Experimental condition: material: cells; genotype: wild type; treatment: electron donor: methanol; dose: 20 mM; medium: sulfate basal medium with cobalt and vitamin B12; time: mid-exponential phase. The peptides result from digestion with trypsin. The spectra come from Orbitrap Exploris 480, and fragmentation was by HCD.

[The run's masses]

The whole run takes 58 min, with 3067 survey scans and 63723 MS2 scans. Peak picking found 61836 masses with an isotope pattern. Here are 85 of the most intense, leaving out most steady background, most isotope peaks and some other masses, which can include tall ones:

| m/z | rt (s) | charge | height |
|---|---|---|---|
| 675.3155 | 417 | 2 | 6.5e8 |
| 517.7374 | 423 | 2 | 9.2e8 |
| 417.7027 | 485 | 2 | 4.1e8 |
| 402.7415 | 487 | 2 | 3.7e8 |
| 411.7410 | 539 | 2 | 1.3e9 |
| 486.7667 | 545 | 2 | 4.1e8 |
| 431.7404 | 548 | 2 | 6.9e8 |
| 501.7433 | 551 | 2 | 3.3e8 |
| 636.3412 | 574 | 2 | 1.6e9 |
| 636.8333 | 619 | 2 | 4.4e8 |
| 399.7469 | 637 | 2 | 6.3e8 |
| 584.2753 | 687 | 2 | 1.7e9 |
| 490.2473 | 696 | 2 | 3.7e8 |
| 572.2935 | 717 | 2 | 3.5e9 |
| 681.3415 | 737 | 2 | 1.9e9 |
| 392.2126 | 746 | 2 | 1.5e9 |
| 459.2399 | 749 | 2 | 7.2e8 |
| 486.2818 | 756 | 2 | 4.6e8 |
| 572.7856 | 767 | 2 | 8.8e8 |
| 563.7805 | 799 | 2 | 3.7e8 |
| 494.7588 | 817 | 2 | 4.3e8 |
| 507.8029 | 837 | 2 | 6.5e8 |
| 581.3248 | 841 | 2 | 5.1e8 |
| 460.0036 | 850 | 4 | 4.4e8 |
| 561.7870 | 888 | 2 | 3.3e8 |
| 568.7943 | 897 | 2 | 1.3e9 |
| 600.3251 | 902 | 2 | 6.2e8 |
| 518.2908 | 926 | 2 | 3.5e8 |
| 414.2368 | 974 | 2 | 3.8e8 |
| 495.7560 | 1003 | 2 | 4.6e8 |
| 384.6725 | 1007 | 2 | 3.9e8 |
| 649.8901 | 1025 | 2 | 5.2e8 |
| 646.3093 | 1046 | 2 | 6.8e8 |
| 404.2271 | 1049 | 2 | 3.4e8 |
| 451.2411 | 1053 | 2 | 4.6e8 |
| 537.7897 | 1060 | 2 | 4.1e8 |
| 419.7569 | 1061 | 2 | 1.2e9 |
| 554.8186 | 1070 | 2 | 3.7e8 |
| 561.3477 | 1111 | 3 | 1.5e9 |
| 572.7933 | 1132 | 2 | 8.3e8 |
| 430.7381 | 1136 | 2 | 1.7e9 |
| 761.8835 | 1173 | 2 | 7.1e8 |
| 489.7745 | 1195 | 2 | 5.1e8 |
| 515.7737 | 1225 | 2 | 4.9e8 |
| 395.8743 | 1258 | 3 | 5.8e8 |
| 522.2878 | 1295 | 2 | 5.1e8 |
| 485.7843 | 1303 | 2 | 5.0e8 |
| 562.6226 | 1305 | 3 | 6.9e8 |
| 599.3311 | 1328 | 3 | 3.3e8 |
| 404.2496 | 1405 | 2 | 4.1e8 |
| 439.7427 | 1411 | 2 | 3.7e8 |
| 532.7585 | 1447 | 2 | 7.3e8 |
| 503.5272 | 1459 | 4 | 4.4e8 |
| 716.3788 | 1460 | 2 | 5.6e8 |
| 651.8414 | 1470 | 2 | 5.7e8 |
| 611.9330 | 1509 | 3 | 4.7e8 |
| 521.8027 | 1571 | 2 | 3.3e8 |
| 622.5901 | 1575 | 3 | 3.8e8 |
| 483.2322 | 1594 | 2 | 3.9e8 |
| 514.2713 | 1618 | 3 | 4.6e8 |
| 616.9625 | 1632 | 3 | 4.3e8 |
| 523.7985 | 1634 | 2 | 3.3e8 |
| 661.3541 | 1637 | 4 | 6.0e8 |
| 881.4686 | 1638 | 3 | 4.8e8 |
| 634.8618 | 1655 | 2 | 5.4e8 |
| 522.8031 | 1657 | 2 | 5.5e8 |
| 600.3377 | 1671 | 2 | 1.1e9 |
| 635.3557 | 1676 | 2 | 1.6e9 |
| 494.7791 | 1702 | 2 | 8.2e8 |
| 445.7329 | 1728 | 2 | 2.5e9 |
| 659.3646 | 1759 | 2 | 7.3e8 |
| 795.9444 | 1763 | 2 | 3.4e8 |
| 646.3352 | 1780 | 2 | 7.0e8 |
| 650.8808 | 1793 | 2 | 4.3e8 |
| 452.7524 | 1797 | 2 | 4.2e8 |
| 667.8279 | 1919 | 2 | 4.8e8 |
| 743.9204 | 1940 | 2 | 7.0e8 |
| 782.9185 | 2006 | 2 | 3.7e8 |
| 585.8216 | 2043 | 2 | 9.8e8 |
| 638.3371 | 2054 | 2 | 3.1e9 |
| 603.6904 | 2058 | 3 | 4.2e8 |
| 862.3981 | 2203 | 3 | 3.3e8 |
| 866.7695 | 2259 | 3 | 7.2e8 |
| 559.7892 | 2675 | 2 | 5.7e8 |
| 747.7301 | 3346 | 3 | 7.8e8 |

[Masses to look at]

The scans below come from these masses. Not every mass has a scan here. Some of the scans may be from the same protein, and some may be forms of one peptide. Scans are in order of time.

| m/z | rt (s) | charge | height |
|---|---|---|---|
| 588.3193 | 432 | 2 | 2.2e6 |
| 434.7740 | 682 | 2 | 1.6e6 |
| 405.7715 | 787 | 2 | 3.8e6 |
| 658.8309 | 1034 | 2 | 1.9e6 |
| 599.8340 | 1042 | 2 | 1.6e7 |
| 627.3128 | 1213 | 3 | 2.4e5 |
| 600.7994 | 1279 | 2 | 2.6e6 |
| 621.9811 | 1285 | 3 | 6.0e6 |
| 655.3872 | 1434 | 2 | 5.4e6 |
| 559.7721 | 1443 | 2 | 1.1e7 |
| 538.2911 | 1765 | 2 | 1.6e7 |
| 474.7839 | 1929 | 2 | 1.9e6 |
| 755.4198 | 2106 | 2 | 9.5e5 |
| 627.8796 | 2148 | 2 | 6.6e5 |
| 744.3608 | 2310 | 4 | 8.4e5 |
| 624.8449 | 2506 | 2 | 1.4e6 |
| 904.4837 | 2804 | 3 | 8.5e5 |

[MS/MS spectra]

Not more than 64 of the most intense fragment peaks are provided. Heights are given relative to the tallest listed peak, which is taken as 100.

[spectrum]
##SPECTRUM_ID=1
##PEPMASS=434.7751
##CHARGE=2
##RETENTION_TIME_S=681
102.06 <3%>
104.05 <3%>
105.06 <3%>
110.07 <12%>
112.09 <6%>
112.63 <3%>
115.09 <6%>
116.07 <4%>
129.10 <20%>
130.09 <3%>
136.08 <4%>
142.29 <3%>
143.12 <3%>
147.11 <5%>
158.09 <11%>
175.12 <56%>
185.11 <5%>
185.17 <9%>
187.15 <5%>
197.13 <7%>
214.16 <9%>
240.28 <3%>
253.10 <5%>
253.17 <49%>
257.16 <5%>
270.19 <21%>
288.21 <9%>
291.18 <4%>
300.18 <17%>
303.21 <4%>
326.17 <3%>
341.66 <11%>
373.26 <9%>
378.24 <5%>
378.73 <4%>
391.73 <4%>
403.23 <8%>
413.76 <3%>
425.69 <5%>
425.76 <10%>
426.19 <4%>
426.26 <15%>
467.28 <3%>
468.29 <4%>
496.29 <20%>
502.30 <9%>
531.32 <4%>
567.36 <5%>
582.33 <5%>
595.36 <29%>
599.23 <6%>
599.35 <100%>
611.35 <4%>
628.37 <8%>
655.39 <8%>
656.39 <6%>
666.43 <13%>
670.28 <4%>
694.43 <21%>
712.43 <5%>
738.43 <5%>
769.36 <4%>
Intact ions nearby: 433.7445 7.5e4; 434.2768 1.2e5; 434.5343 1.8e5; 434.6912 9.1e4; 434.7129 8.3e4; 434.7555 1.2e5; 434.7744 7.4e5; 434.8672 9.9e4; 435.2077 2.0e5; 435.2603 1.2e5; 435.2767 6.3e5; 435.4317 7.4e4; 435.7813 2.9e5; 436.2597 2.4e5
Marked peaks:
102.06 E immonium
112.09 R-NH3 immonium
158.09 y1-NH3
175.12 y1
253.17 b2-NH3
257.16 y2-NH3
270.19 b2
291.18 y5-H2O²⁺
300.18 y5²⁺
326.17 int. PEV
373.26 y3
378.24 y6²⁺
425.76 precursor-H2O²⁺
426.26 precursor-NH3²⁺
496.29 b4
502.30 y4
582.33 y5-NH3
595.36 b5
599.35 y5
666.43 a6
694.43 b6
738.43 y6-NH3
Best hit: LRPEVVR [probable]
Protein: Glycoside hydrolase (C3Y92_20385, A0A4V0YRF6, Solidesulfovibrio carbinolicus)

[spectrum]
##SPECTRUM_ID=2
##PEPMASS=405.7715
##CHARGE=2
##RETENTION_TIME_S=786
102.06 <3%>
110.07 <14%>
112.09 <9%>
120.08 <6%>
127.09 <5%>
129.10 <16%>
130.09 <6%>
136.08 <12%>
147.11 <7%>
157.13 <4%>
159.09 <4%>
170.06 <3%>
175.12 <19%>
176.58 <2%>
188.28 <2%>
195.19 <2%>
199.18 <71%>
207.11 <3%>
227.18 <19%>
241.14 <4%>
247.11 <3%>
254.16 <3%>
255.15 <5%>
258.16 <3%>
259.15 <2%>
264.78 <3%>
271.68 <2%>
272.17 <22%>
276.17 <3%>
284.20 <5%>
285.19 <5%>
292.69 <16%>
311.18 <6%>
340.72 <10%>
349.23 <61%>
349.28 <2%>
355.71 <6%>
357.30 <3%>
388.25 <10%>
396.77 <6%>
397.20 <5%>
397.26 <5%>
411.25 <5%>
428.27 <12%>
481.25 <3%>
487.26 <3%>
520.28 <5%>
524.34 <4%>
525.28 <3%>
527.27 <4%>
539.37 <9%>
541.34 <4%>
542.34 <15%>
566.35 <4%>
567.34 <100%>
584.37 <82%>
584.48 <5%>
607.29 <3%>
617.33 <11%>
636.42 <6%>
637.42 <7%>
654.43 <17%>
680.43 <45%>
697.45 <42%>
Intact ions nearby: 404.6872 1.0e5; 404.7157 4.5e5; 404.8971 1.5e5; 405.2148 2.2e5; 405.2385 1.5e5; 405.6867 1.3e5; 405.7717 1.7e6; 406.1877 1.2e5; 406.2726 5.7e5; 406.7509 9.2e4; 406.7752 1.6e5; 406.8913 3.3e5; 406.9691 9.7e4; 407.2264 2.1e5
Marked peaks:
112.09 R-NH3 immonium
175.12 y1
199.18 a2
227.18 b2
254.16 y2-H2O
255.15 y2-NH3
272.17 y2
284.20 b3
292.69 y5²⁺
340.72 y6-NH3²⁺
349.23 y6²⁺
396.77 precursor-H2O²⁺
397.26 precursor-NH3²⁺
411.25 y3-NH3
539.37 b5
567.34 y5-NH3
584.37 y5
636.42 b6
680.43 y6-NH3
697.45 y6
Best hit: ILGVRPR [probable]
Protein: Glycoside hydrolase (C3Y92_20385, A0A4V0YRF6, Solidesulfovibrio carbinolicus)

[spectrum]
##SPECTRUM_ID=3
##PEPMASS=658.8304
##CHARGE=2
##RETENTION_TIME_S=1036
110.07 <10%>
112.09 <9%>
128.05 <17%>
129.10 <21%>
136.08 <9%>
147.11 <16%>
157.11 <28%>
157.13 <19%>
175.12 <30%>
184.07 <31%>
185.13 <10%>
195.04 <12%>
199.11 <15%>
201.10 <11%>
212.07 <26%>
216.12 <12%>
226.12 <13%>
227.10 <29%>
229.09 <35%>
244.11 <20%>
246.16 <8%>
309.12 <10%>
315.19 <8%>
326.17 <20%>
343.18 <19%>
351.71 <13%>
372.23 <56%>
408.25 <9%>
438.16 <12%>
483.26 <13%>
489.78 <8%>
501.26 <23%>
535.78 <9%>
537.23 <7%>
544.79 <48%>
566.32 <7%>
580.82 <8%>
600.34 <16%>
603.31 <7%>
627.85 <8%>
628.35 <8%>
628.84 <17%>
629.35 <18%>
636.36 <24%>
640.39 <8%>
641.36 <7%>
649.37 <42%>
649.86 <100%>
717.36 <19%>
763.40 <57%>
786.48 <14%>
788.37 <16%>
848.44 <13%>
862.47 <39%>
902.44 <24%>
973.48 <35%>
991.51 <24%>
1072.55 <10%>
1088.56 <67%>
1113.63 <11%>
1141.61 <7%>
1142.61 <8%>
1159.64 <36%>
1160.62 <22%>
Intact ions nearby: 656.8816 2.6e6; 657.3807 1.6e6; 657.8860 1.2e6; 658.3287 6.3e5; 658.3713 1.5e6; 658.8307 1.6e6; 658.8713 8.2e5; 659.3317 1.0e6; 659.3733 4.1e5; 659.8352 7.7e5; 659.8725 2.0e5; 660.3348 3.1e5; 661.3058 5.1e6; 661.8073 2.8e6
Marked peaks:
129.10 y1-H2O
136.08 Y immonium
147.11 y1
201.10 a2
212.07 b2-NH3
229.09 b2
309.12 b3-NH3
326.17 int. PEV
372.23 y3
438.16 b4-NH3
483.26 y4-H2O
501.26 y4
535.78 y9-H2O²⁺
537.23 b5-NH3
544.79 y9²⁺
600.34 y5
763.40 y6
862.47 y7
991.51 y8
1088.56 y9
Best hit: NNPEVYVEPQK [confident]
Protein: Penicillin-binding protein activator LpoB (C3Y92_18440, A0A4P6HUF1, Solidesulfovibrio carbinolicus)

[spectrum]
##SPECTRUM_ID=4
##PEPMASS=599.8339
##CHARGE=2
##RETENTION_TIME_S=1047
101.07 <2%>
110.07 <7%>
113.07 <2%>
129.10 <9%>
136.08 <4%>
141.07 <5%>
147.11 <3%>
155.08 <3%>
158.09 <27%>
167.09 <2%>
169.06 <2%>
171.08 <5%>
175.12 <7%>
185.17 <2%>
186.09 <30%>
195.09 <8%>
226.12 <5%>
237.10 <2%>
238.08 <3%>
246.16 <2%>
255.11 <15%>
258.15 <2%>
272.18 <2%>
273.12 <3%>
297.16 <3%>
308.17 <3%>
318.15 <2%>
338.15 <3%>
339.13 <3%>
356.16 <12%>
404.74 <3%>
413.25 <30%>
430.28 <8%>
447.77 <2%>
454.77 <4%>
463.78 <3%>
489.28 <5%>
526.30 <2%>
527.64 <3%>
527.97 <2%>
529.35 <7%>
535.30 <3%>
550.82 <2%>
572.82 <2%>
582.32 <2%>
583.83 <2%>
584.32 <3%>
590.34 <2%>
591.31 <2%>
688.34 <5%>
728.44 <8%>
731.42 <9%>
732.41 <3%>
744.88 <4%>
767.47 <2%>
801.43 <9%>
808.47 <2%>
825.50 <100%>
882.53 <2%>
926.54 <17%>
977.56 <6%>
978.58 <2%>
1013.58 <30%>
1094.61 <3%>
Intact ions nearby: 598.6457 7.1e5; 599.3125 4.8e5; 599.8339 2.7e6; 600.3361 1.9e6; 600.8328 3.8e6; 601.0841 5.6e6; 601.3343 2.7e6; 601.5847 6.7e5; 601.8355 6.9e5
Marked peaks:
101.07 Q immonium
158.09 a2
169.06 b2-NH3
175.12 y1
186.09 b2
226.12 int. PQ
246.16 y2
255.11 b3-H2O
273.12 b3
297.16 int. PQA
356.16 b4-H2O
404.74 y8-NH3²⁺
413.25 y8²⁺
430.28 y4
454.77 y9-H2O²⁺
463.78 y9²⁺
529.35 y5
728.44 y7
808.47 y8-NH3
825.50 y8
926.54 y9
1013.58 y10
Best hit: NASTPQAVALAR [confident]
Protein: Penicillin-binding protein activator LpoB (C3Y92_18440, A0A4P6HUF1, Solidesulfovibrio carbinolicus)

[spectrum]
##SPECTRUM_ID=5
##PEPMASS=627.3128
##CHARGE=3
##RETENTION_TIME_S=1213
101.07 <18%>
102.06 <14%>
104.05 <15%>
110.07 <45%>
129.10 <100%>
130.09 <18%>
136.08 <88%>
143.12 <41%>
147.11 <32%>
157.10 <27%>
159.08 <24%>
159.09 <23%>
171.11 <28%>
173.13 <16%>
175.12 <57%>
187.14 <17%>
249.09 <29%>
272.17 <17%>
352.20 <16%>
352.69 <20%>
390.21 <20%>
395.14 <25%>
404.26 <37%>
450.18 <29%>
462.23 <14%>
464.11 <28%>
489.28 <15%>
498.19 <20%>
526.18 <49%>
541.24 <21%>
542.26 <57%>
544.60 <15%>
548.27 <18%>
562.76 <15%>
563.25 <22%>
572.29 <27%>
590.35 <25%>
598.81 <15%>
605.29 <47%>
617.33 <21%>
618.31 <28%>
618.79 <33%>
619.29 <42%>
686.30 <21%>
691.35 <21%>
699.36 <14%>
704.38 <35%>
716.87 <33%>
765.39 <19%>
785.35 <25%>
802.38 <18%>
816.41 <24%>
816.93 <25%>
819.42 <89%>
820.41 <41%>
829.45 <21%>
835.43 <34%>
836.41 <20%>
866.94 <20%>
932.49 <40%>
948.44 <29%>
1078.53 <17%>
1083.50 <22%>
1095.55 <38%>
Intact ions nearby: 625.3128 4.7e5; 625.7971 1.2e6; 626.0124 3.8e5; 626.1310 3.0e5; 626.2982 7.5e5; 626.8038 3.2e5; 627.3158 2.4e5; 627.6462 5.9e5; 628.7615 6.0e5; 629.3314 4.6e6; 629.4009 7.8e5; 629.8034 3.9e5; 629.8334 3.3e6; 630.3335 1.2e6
Marked peaks:
101.07 Q immonium
104.05 M immonium
110.07 H immonium
136.08 Y immonium
159.09 W immonium
175.12 y1
249.09 b2
352.69 y5²⁺
404.26 y3
548.27 y8²⁺
590.35 y4
686.30 b6
704.38 y5
716.87 y11²⁺
785.35 b7
802.38 y6-NH3
816.41 y13²⁺
819.42 y6
866.94 y14²⁺
932.49 y7
1078.53 y8-NH3
1095.55 y8
Best hit: M[+15.9949]TAQHTVYIDNWTKR [confident]
Protein: Penicillin-binding protein activator LpoB (C3Y92_18440, A0A4P6HUF1, Solidesulfovibrio carbinolicus)

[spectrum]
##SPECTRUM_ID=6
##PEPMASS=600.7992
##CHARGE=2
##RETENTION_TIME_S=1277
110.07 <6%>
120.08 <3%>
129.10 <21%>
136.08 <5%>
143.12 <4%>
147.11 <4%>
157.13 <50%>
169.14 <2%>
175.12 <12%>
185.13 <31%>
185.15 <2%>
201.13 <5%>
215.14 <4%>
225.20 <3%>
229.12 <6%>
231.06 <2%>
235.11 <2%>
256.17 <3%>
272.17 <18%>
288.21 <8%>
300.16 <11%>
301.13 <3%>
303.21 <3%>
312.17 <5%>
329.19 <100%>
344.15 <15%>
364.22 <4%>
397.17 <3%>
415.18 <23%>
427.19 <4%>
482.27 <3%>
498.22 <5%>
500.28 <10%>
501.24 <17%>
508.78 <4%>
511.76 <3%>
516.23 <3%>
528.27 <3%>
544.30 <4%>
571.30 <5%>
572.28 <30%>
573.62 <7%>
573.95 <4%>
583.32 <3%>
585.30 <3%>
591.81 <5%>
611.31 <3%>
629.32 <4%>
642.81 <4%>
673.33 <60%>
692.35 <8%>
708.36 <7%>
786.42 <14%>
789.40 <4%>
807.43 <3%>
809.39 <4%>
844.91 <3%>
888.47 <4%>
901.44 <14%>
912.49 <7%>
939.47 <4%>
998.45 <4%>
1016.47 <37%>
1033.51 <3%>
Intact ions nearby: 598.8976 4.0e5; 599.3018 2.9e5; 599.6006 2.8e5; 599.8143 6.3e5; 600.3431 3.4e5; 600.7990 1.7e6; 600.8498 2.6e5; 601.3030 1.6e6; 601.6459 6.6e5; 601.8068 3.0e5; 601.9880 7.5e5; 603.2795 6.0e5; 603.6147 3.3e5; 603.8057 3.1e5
Marked peaks:
157.13 a2
175.12 y1
185.13 b2
201.13 int. LD-CO
215.14 int. LT
229.12 int. LD
231.06 int. DD
300.16 b3
312.17 y3-NH3
329.19 y3
344.15 int. LDD
397.17 b4-H2O
415.18 b4
500.28 a5
501.24 y5
528.27 b5
572.28 y6
611.31 b6-H2O
629.32 b6
673.33 y7
786.42 y8
901.44 y9
998.45 y10-H2O
1016.47 y10
Best hit: ALDDLTAGDPGR [confident]
Protein: Glycoside hydrolase (C3Y92_20385, A0A4V0YRF6, Solidesulfovibrio carbinolicus)
Apparently also in the isolation window: IAAYVDFNTVHTTHGR (3+), giving b3 256.17, y5 571.30, y6 708.36, y7 807.43

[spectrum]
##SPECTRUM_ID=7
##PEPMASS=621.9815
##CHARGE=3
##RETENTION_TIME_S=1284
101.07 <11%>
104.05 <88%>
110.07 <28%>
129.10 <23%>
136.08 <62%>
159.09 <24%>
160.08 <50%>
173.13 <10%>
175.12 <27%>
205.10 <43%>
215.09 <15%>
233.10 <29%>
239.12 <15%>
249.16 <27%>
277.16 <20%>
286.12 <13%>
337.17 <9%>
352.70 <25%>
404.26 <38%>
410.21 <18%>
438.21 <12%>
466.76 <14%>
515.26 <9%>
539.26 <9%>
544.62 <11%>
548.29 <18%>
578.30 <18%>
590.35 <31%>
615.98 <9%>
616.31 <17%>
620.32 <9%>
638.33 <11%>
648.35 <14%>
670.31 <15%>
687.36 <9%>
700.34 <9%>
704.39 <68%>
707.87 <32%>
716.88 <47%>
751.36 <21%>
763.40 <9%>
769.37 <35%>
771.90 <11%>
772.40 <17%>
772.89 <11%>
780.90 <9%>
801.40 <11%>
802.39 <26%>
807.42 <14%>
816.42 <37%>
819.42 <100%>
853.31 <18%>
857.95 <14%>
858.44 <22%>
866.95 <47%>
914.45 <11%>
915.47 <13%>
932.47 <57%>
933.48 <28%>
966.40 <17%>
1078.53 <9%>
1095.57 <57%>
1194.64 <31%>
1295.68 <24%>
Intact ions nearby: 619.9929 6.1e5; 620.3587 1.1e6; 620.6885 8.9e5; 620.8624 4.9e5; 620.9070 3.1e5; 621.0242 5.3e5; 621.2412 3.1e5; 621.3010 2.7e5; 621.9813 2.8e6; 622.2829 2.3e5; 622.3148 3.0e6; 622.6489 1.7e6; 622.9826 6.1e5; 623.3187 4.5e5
Compared with scan 5, the neutral mass is about 15.99 Da lighter. Shared peaks include that scan's y5, y5²⁺, y6, y8, y8²⁺, y11²⁺, y13²⁺ and y14²⁺. Shifted by that mass: that scan's b2 to 233.10, b6 to 670.31, b7 to 769.37.
Marked peaks:
101.07 Q immonium
104.05 M immonium
110.07 H immonium
136.08 Y immonium
159.09 W immonium
175.12 y1
205.10 a2
215.09 b2-H2O
233.10 b2
239.12 int. HT
249.16 int. YI-CO
277.16 int. YI
286.12 b3-H2O
337.17 int. AQH
352.70 y5²⁺
404.26 y3
410.21 y6²⁺
438.21 int. TAQH
466.76 y7²⁺
544.62 y13³⁺
548.29 y8²⁺
578.30 y14³⁺
590.35 y4
615.98 precursor-H2O³⁺
616.31 precursor-H2O³⁺+i
648.35 y10²⁺
670.31 b6
687.36 y5-NH3
704.39 y5
707.87 y11-H2O²⁺
716.88 y11²⁺
751.36 b7-H2O
769.37 b7
771.90 y12-H2O²⁺
772.40 y12-NH3²⁺
780.90 y12²⁺
802.39 y6-NH3
807.42 y13-H2O²⁺
816.42 y13²⁺
819.42 y6
857.95 y14-H2O²⁺
858.44 y14-H2O²⁺+i
866.95 y14²⁺
915.47 y7-NH3
932.47 precursor²⁺
1078.53 y8-NH3
1095.57 y8
1194.64 y9
1295.68 y10
Best hit: MTAQHTVYIDNWTKR [confident]
Protein: Penicillin-binding protein activator LpoB (C3Y92_18440, A0A4P6HUF1, Solidesulfovibrio carbinolicus)

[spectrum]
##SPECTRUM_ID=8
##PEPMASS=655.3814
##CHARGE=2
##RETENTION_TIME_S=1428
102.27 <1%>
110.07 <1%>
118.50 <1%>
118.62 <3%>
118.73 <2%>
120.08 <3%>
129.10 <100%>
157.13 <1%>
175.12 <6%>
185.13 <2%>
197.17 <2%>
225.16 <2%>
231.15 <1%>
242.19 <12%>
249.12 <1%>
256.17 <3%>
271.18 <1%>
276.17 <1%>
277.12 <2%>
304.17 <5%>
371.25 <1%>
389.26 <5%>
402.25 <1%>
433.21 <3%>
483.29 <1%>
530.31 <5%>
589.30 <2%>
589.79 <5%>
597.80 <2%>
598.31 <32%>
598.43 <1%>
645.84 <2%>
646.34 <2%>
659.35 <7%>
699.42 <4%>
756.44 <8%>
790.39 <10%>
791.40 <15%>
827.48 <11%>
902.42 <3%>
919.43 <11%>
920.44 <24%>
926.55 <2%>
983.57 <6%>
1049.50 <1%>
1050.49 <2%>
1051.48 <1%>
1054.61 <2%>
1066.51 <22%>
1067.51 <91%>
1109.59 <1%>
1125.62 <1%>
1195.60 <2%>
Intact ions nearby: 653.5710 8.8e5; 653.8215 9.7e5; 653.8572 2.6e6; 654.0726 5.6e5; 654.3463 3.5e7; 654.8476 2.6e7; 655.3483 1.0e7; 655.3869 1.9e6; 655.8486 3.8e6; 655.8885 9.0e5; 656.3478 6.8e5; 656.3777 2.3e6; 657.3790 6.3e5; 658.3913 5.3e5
Marked peaks:
157.13 a2
175.12 y1
185.13 b2
256.17 b3
483.29 b6
699.42 y7
756.44 y8
827.48 y9
926.55 y10
983.57 y11
1054.61 y12
1125.62 y13
Best hit: LAAAGVAGPGSLAVR [probable]
Protein: Hydroxyethylthiazole kinase (thiM, A0A4P6HJC5, Solidesulfovibrio carbinolicus)
Apparently also in the isolation window: IKFEMEQNLR (2+), giving b2 242.19, b3 389.26, y3 402.25, y4 530.31, y5 659.35, y6 790.39, y7 919.43, y8 1066.51

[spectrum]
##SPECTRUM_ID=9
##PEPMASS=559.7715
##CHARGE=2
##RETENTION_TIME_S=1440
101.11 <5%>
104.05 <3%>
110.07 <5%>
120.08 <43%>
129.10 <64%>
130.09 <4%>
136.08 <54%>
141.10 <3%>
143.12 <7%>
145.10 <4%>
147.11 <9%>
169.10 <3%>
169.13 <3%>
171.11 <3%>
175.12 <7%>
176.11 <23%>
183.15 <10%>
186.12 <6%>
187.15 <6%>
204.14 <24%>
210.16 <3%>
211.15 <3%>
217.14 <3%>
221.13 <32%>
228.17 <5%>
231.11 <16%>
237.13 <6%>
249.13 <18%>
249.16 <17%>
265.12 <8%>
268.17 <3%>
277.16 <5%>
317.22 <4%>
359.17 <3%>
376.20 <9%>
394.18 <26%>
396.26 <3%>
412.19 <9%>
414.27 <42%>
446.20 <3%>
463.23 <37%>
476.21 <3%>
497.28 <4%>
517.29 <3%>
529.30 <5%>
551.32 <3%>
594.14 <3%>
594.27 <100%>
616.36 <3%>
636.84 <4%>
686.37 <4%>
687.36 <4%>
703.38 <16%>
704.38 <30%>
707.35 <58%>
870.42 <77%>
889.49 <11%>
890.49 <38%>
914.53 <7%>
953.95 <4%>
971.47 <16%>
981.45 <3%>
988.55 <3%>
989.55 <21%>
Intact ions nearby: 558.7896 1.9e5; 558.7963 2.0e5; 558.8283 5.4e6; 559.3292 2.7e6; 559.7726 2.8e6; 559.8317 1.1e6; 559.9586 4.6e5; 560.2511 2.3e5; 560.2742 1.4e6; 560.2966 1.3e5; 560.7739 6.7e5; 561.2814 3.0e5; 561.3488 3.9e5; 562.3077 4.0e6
Marked peaks:
104.05 M immonium
120.08 F immonium
136.08 Y immonium
175.12 y1
221.13 a2
231.11 b2-H2O
237.13 int. TY-CO
249.13 b2
249.16 int. YI-CO
265.12 int. TY
277.16 int. YI
359.17 y4-NH3
376.20 y4
394.18 b3-H2O
412.19 b3
446.20 y5-NH3
463.23 y5
594.27 y6
707.35 y7
870.42 y8
971.47 y9
Best hit: FTYIMSGGSR [confident]
Protein: Penicillin-binding protein activator LpoB (C3Y92_18440, A0A4P6HUF1, Solidesulfovibrio carbinolicus)

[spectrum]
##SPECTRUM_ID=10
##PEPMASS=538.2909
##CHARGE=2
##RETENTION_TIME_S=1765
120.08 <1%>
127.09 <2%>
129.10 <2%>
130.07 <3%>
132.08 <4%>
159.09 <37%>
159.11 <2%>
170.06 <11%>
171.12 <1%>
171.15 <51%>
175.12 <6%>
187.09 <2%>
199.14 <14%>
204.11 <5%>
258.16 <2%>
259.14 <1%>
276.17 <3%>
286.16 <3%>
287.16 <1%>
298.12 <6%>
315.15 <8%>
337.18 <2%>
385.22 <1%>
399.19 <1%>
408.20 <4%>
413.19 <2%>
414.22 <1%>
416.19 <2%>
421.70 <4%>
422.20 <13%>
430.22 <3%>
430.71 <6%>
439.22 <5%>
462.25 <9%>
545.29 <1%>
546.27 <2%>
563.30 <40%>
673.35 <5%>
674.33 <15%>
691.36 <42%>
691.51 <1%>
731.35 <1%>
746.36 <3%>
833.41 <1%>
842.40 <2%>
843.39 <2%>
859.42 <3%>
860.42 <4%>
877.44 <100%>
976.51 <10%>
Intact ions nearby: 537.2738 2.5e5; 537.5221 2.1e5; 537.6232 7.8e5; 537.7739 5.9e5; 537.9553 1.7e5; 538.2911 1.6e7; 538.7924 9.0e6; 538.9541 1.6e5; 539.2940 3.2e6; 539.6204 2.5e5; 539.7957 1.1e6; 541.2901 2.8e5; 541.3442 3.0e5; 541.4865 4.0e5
Marked peaks:
159.09 W immonium
171.15 a2
175.12 y1
199.14 b2
258.16 int. VW-CO
259.14 y2-NH3
276.17 y2
286.16 int. VW
315.15 int. WQ
337.18 y5-H2O²⁺
385.22 b3
414.22 int. VWQ
416.19 int. WQT
430.22 y6-H2O²⁺
430.71 y6-NH3²⁺
439.22 y6²⁺
462.25 y3
545.29 y4-H2O
546.27 y4-NH3
563.30 y4
673.35 y5-H2O
674.33 y5-NH3
691.36 y5
859.42 y6-H2O
860.42 y6-NH3
877.44 y6
976.51 y7
Best hit: VVWQTWTR [confident]
Protein: Penicillin-binding protein activator LpoB (C3Y92_18440, A0A4P6HUF1, Solidesulfovibrio carbinolicus)

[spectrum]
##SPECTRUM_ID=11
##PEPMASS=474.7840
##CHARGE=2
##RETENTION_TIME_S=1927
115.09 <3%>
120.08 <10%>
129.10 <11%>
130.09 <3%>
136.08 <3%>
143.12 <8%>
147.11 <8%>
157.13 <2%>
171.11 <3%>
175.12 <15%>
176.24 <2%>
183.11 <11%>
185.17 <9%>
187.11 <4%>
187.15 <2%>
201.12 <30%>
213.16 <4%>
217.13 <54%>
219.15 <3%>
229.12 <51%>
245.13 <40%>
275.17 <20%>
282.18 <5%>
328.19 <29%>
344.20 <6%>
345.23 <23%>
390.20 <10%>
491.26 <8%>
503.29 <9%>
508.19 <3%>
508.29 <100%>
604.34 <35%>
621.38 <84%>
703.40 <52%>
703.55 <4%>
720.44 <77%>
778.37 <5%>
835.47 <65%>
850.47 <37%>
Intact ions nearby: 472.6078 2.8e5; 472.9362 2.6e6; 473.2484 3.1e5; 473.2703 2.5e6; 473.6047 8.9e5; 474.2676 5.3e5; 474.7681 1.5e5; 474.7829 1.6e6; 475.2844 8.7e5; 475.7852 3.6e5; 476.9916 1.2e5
Marked peaks:
136.08 Y immonium
143.12 int. GL-CO
171.11 int. GL
175.12 y1
185.17 int. VL-CO
201.12 a2
213.16 int. VL
229.12 b2
328.19 b3
345.23 y3
491.26 y4-NH3
508.29 y4
604.34 b5
621.38 y5
720.44 y6
835.47 y7
Best hit: LDVLYGLR [confident]
Protein: Glycoside hydrolase (C3Y92_20385, A0A4V0YRF6, Solidesulfovibrio carbinolicus)

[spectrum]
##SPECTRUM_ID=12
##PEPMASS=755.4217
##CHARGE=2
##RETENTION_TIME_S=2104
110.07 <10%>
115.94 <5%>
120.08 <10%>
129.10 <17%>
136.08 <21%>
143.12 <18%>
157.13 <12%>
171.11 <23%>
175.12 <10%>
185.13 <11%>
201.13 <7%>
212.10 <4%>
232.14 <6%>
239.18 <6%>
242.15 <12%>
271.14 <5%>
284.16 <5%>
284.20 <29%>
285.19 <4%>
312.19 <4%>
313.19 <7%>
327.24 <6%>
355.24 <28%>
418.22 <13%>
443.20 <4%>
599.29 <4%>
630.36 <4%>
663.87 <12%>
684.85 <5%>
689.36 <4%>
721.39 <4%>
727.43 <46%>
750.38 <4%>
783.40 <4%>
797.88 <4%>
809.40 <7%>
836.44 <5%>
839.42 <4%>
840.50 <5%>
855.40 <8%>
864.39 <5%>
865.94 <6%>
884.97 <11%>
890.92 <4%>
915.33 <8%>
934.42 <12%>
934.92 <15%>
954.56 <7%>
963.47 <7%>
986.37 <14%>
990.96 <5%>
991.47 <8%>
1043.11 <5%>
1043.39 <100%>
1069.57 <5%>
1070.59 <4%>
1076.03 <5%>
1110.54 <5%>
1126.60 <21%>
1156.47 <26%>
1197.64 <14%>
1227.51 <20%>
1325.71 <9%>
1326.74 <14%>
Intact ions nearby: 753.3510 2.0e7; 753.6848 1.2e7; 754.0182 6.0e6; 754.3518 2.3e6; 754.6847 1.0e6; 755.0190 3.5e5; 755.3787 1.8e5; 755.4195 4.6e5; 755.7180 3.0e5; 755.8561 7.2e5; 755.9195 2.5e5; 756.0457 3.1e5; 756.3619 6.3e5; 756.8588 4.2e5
Marked peaks:
157.13 a2
175.12 y1
185.13 b2
232.14 y2
242.15 b3
285.19 a4
313.19 b4
418.22 y3
630.36 y5
727.43 y6
783.40 b9
840.50 y7
954.56 y8
1069.57 y9
1126.60 y10
1197.64 y11
1325.71 y13
Best hit: ALGAAGDNIPVIWGR [confident]
Protein: Glycoside hydrolase (C3Y92_20385, A0A4V0YRF6, Solidesulfovibrio carbinolicus)

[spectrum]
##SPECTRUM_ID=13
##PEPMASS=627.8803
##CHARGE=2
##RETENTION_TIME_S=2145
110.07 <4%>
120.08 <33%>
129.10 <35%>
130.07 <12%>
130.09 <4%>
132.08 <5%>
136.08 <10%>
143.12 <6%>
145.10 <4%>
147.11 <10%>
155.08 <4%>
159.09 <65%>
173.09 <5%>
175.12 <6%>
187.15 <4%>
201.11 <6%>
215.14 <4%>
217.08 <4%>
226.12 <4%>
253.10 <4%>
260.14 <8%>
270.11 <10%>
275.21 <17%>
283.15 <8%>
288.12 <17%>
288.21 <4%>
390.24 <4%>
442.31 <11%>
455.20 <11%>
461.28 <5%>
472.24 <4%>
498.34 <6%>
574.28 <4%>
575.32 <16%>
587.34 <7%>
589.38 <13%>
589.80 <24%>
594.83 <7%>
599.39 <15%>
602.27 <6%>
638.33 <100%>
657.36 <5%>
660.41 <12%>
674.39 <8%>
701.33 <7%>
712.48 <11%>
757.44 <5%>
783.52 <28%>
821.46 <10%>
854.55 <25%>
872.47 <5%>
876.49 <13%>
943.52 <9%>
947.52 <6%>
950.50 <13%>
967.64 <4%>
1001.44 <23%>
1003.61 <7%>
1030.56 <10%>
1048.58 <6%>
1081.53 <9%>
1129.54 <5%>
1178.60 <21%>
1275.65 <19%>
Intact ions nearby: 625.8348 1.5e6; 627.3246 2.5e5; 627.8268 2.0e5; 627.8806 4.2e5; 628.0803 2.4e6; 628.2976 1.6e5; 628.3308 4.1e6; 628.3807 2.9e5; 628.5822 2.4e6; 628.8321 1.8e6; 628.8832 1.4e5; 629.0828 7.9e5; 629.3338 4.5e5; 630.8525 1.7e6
Marked peaks:
145.10 a2
155.08 b2-H2O
173.09 b2
175.12 y1
270.11 b3-H2O
288.12 b3
288.21 y2
472.24 b5
498.34 y4
599.39 y5
712.48 y6
783.52 y7
854.55 y8
967.64 y9
Best hit: ATDLAAITPLLR [confident]
Protein: Glycoside hydrolase (C3Y92_20385, A0A4V0YRF6, Solidesulfovibrio carbinolicus)

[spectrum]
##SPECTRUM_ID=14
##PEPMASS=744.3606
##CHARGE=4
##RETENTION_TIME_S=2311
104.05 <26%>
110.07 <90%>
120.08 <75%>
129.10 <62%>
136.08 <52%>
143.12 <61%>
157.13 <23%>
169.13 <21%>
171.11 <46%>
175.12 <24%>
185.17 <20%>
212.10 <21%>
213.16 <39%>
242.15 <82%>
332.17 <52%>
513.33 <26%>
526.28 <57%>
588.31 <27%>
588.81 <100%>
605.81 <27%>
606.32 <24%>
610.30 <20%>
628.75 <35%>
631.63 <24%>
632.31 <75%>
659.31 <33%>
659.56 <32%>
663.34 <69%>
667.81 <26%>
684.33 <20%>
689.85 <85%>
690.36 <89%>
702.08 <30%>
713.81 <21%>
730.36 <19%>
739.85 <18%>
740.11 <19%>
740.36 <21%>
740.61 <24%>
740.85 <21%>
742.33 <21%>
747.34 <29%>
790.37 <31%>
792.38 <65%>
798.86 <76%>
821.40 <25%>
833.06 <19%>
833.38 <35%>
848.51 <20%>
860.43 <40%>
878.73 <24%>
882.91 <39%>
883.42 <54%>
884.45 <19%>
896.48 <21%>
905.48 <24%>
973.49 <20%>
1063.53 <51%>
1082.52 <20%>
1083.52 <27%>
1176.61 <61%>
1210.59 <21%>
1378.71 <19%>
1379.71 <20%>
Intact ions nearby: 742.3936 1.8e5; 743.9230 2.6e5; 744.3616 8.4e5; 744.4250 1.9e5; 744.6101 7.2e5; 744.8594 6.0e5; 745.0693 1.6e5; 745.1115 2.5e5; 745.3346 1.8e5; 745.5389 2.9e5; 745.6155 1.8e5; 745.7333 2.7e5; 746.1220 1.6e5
Marked peaks:
110.07 H immonium
120.08 F immonium
143.12 a2
171.11 b2
175.12 y1
242.15 b3
332.17 y5²⁺
526.28 y4
605.81 y10²⁺
610.30 b12²⁺
631.63 y16³⁺
632.31 y11-H2O²⁺
663.34 y5
667.81 b13²⁺
689.85 y12²⁺
690.36 y12²⁺+i
739.85 precursor-H2O⁴⁺
740.11 precursor-NH3⁴⁺
740.36 precursor-NH3⁴⁺+i
740.61 precursor-NH3⁴⁺+2i
792.38 y6
798.86 b15²⁺
833.06 y22³⁺
878.73 y23³⁺
882.91 b17²⁺
883.42 b17²⁺+i
896.48 b9
905.48 y7
1063.53 y9
1082.52 b11
1210.59 y10
1378.71 y12
1379.71 y12+i
Best hit: GLAVHEAAFADHDFDPAFGTLEHGFFR [confident]
Protein: Glycoside hydrolase (C3Y92_20385, A0A4V0YRF6, Solidesulfovibrio carbinolicus)

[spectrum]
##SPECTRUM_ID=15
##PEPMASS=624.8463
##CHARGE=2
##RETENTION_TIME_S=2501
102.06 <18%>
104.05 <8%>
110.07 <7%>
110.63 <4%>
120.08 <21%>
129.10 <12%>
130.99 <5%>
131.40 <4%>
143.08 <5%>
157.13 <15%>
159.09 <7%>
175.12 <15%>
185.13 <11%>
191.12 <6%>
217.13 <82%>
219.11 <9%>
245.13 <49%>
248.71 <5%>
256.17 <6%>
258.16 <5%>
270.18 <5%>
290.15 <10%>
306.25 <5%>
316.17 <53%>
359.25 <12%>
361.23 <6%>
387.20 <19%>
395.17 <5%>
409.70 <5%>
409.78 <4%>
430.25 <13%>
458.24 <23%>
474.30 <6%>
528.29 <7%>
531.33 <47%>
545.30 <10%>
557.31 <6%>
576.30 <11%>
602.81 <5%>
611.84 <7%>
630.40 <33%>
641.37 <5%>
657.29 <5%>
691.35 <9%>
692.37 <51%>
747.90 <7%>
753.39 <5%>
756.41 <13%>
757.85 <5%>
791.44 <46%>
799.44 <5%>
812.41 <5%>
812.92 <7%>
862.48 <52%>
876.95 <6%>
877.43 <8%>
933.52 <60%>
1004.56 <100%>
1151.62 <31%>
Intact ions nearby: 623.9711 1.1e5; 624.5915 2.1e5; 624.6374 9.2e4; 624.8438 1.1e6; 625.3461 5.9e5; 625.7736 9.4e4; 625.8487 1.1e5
Marked peaks:
120.08 F immonium
143.08 int. AA
157.13 int. LA-CO
175.12 y1
185.13 int. LA
191.12 int. FA-CO
217.13 a2
219.11 int. FA
245.13 b2
290.15 int. FAA
316.17 b3
359.25 y3
387.20 b4
430.25 a5
458.24 b5
528.29 y5-NH3
545.30 y5
557.31 b6
692.37 y6
791.44 y7
862.48 y8
933.52 y9
1004.56 y10
1151.62 y11
Best hit: PFAAAVFADLAR [confident]
Protein: Hydroxyethylthiazole kinase (thiM, A0A4P6HJC5, Solidesulfovibrio carbinolicus)

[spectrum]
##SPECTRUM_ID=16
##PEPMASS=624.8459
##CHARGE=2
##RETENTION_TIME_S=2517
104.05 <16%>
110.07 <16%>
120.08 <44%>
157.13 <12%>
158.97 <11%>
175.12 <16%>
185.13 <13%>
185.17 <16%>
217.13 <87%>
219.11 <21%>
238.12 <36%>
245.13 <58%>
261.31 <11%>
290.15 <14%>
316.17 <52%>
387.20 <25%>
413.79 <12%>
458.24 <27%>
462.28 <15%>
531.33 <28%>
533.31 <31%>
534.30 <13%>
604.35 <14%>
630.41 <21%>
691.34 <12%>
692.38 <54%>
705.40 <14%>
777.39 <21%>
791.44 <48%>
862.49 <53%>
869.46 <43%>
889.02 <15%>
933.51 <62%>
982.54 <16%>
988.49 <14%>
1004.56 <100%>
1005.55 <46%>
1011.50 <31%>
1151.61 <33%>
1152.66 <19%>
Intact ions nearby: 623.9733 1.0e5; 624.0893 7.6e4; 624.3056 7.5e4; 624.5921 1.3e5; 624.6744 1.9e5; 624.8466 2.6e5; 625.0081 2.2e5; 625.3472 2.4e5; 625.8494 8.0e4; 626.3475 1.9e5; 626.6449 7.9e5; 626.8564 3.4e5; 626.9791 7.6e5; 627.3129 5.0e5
The same precursor as scan 15 and at about the same time. Shared peaks include that scan's b5, y1, y6, y7, y8, y9, y10 and y11.
Marked peaks:
120.08 F immonium
157.13 int. LA-CO
175.12 y1
185.13 int. LA
217.13 a2
219.11 int. FA
245.13 b2
290.15 int. FAA
316.17 b3
387.20 b4
458.24 b5
692.38 y6
791.44 y7
862.49 y8
933.51 y9
1004.56 y10
1151.61 y11
Best hit: PFAAAVFADLAR [confident]
Protein: Hydroxyethylthiazole kinase (thiM, A0A4P6HJC5, Solidesulfovibrio carbinolicus)

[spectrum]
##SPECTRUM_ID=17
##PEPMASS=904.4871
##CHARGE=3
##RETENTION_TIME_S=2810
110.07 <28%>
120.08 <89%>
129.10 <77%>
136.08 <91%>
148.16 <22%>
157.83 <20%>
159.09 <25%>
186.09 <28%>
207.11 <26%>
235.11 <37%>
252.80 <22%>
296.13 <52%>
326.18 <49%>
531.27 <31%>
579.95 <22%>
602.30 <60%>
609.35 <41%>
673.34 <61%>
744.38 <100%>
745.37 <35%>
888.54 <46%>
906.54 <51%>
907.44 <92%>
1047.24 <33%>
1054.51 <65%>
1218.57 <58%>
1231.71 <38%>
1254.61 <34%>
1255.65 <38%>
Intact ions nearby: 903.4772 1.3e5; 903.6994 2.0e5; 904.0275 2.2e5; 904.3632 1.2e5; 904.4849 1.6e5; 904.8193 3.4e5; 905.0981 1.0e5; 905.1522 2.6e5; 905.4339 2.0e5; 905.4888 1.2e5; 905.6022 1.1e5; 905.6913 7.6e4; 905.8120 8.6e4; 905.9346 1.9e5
Marked peaks:
110.07 H immonium
120.08 F immonium
136.08 Y immonium
186.09 int. AN
207.11 int. YA-CO
235.11 int. YA
531.27 y5
602.30 y6
673.34 y7
744.38 y8
888.54 b9-H2O
906.54 b9
907.44 y9
1054.51 y10
1231.71 b12
Best hit: LGHVTLLTAPLDPESLFYAAANGGQR [probable]
Protein: Glycoside hydrolase (C3Y92_20385, A0A4V0YRF6, Solidesulfovibrio carbinolicus)

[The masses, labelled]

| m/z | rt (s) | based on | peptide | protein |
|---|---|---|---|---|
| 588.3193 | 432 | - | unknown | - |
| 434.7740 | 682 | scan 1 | LRPEVVR | Glycoside hydrolase (A0A4V0YRF6) |
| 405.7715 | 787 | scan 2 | ILGVRPR | Glycoside hydrolase (A0A4V0YRF6) |
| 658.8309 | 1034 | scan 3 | NNPEVYVEPQK | Penicillin-binding protein activator LpoB (A0A4P6HUF1) |
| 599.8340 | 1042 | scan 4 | NASTPQAVALAR | Penicillin-binding protein activator LpoB (A0A4P6HUF1) |
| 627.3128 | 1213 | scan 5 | M[+15.9949]TAQHTVYIDNWTKR | Penicillin-binding protein activator LpoB (A0A4P6HUF1) |
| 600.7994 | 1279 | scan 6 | ALDDLTAGDPGR | Glycoside hydrolase (A0A4V0YRF6) |
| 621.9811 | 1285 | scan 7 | MTAQHTVYIDNWTKR | Penicillin-binding protein activator LpoB (A0A4P6HUF1) |
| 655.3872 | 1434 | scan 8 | LAAAGVAGPGSLAVR | thiM |
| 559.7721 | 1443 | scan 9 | FTYIMSGGSR | Penicillin-binding protein activator LpoB (A0A4P6HUF1) |
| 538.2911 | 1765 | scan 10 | VVWQTWTR | Penicillin-binding protein activator LpoB (A0A4P6HUF1) |
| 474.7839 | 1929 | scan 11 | LDVLYGLR | Glycoside hydrolase (A0A4V0YRF6) |
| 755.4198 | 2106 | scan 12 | ALGAAGDNIPVIWGR | Glycoside hydrolase (A0A4V0YRF6) |
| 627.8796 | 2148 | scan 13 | ATDLAAITPLLR | Glycoside hydrolase (A0A4V0YRF6) |
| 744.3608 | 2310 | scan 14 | GLAVHEAAFADHDFDPAFGTLEHGFFR | Glycoside hydrolase (A0A4V0YRF6) |
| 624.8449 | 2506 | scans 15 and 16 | PFAAAVFADLAR | thiM |
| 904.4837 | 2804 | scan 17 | LGHVTLLTAPLDPESLFYAAANGGQR | Glycoside hydrolase (A0A4V0YRF6) |

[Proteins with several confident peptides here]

- Scans 1, 2, 6, 11, 12, 13, 14 and 17: 8 peptides of Glycoside hydrolase (C3Y92_20385, A0A4V0YRF6, Solidesulfovibrio carbinolicus). These scans cover residues 20-26, 109-115, 166-180, 264-275, 408-434, 457-468, 500-507 and 518-543 of its 656 residues.
- Scans 3, 4, 5, 7, 9 and 10: 5 peptides of Penicillin-binding protein activator LpoB (C3Y92_18440, A0A4P6HUF1, Solidesulfovibrio carbinolicus). These scans cover residues 26-51, 83-90, 105-116 and 128-137 of its 230 residues.
- Scans 8, 15 and 16: 2 peptides of Hydroxyethylthiazole kinase (thiM, A0A4P6HJC5, Solidesulfovibrio carbinolicus). These scans cover residues 2-13 and 231-245 of its 266 residues.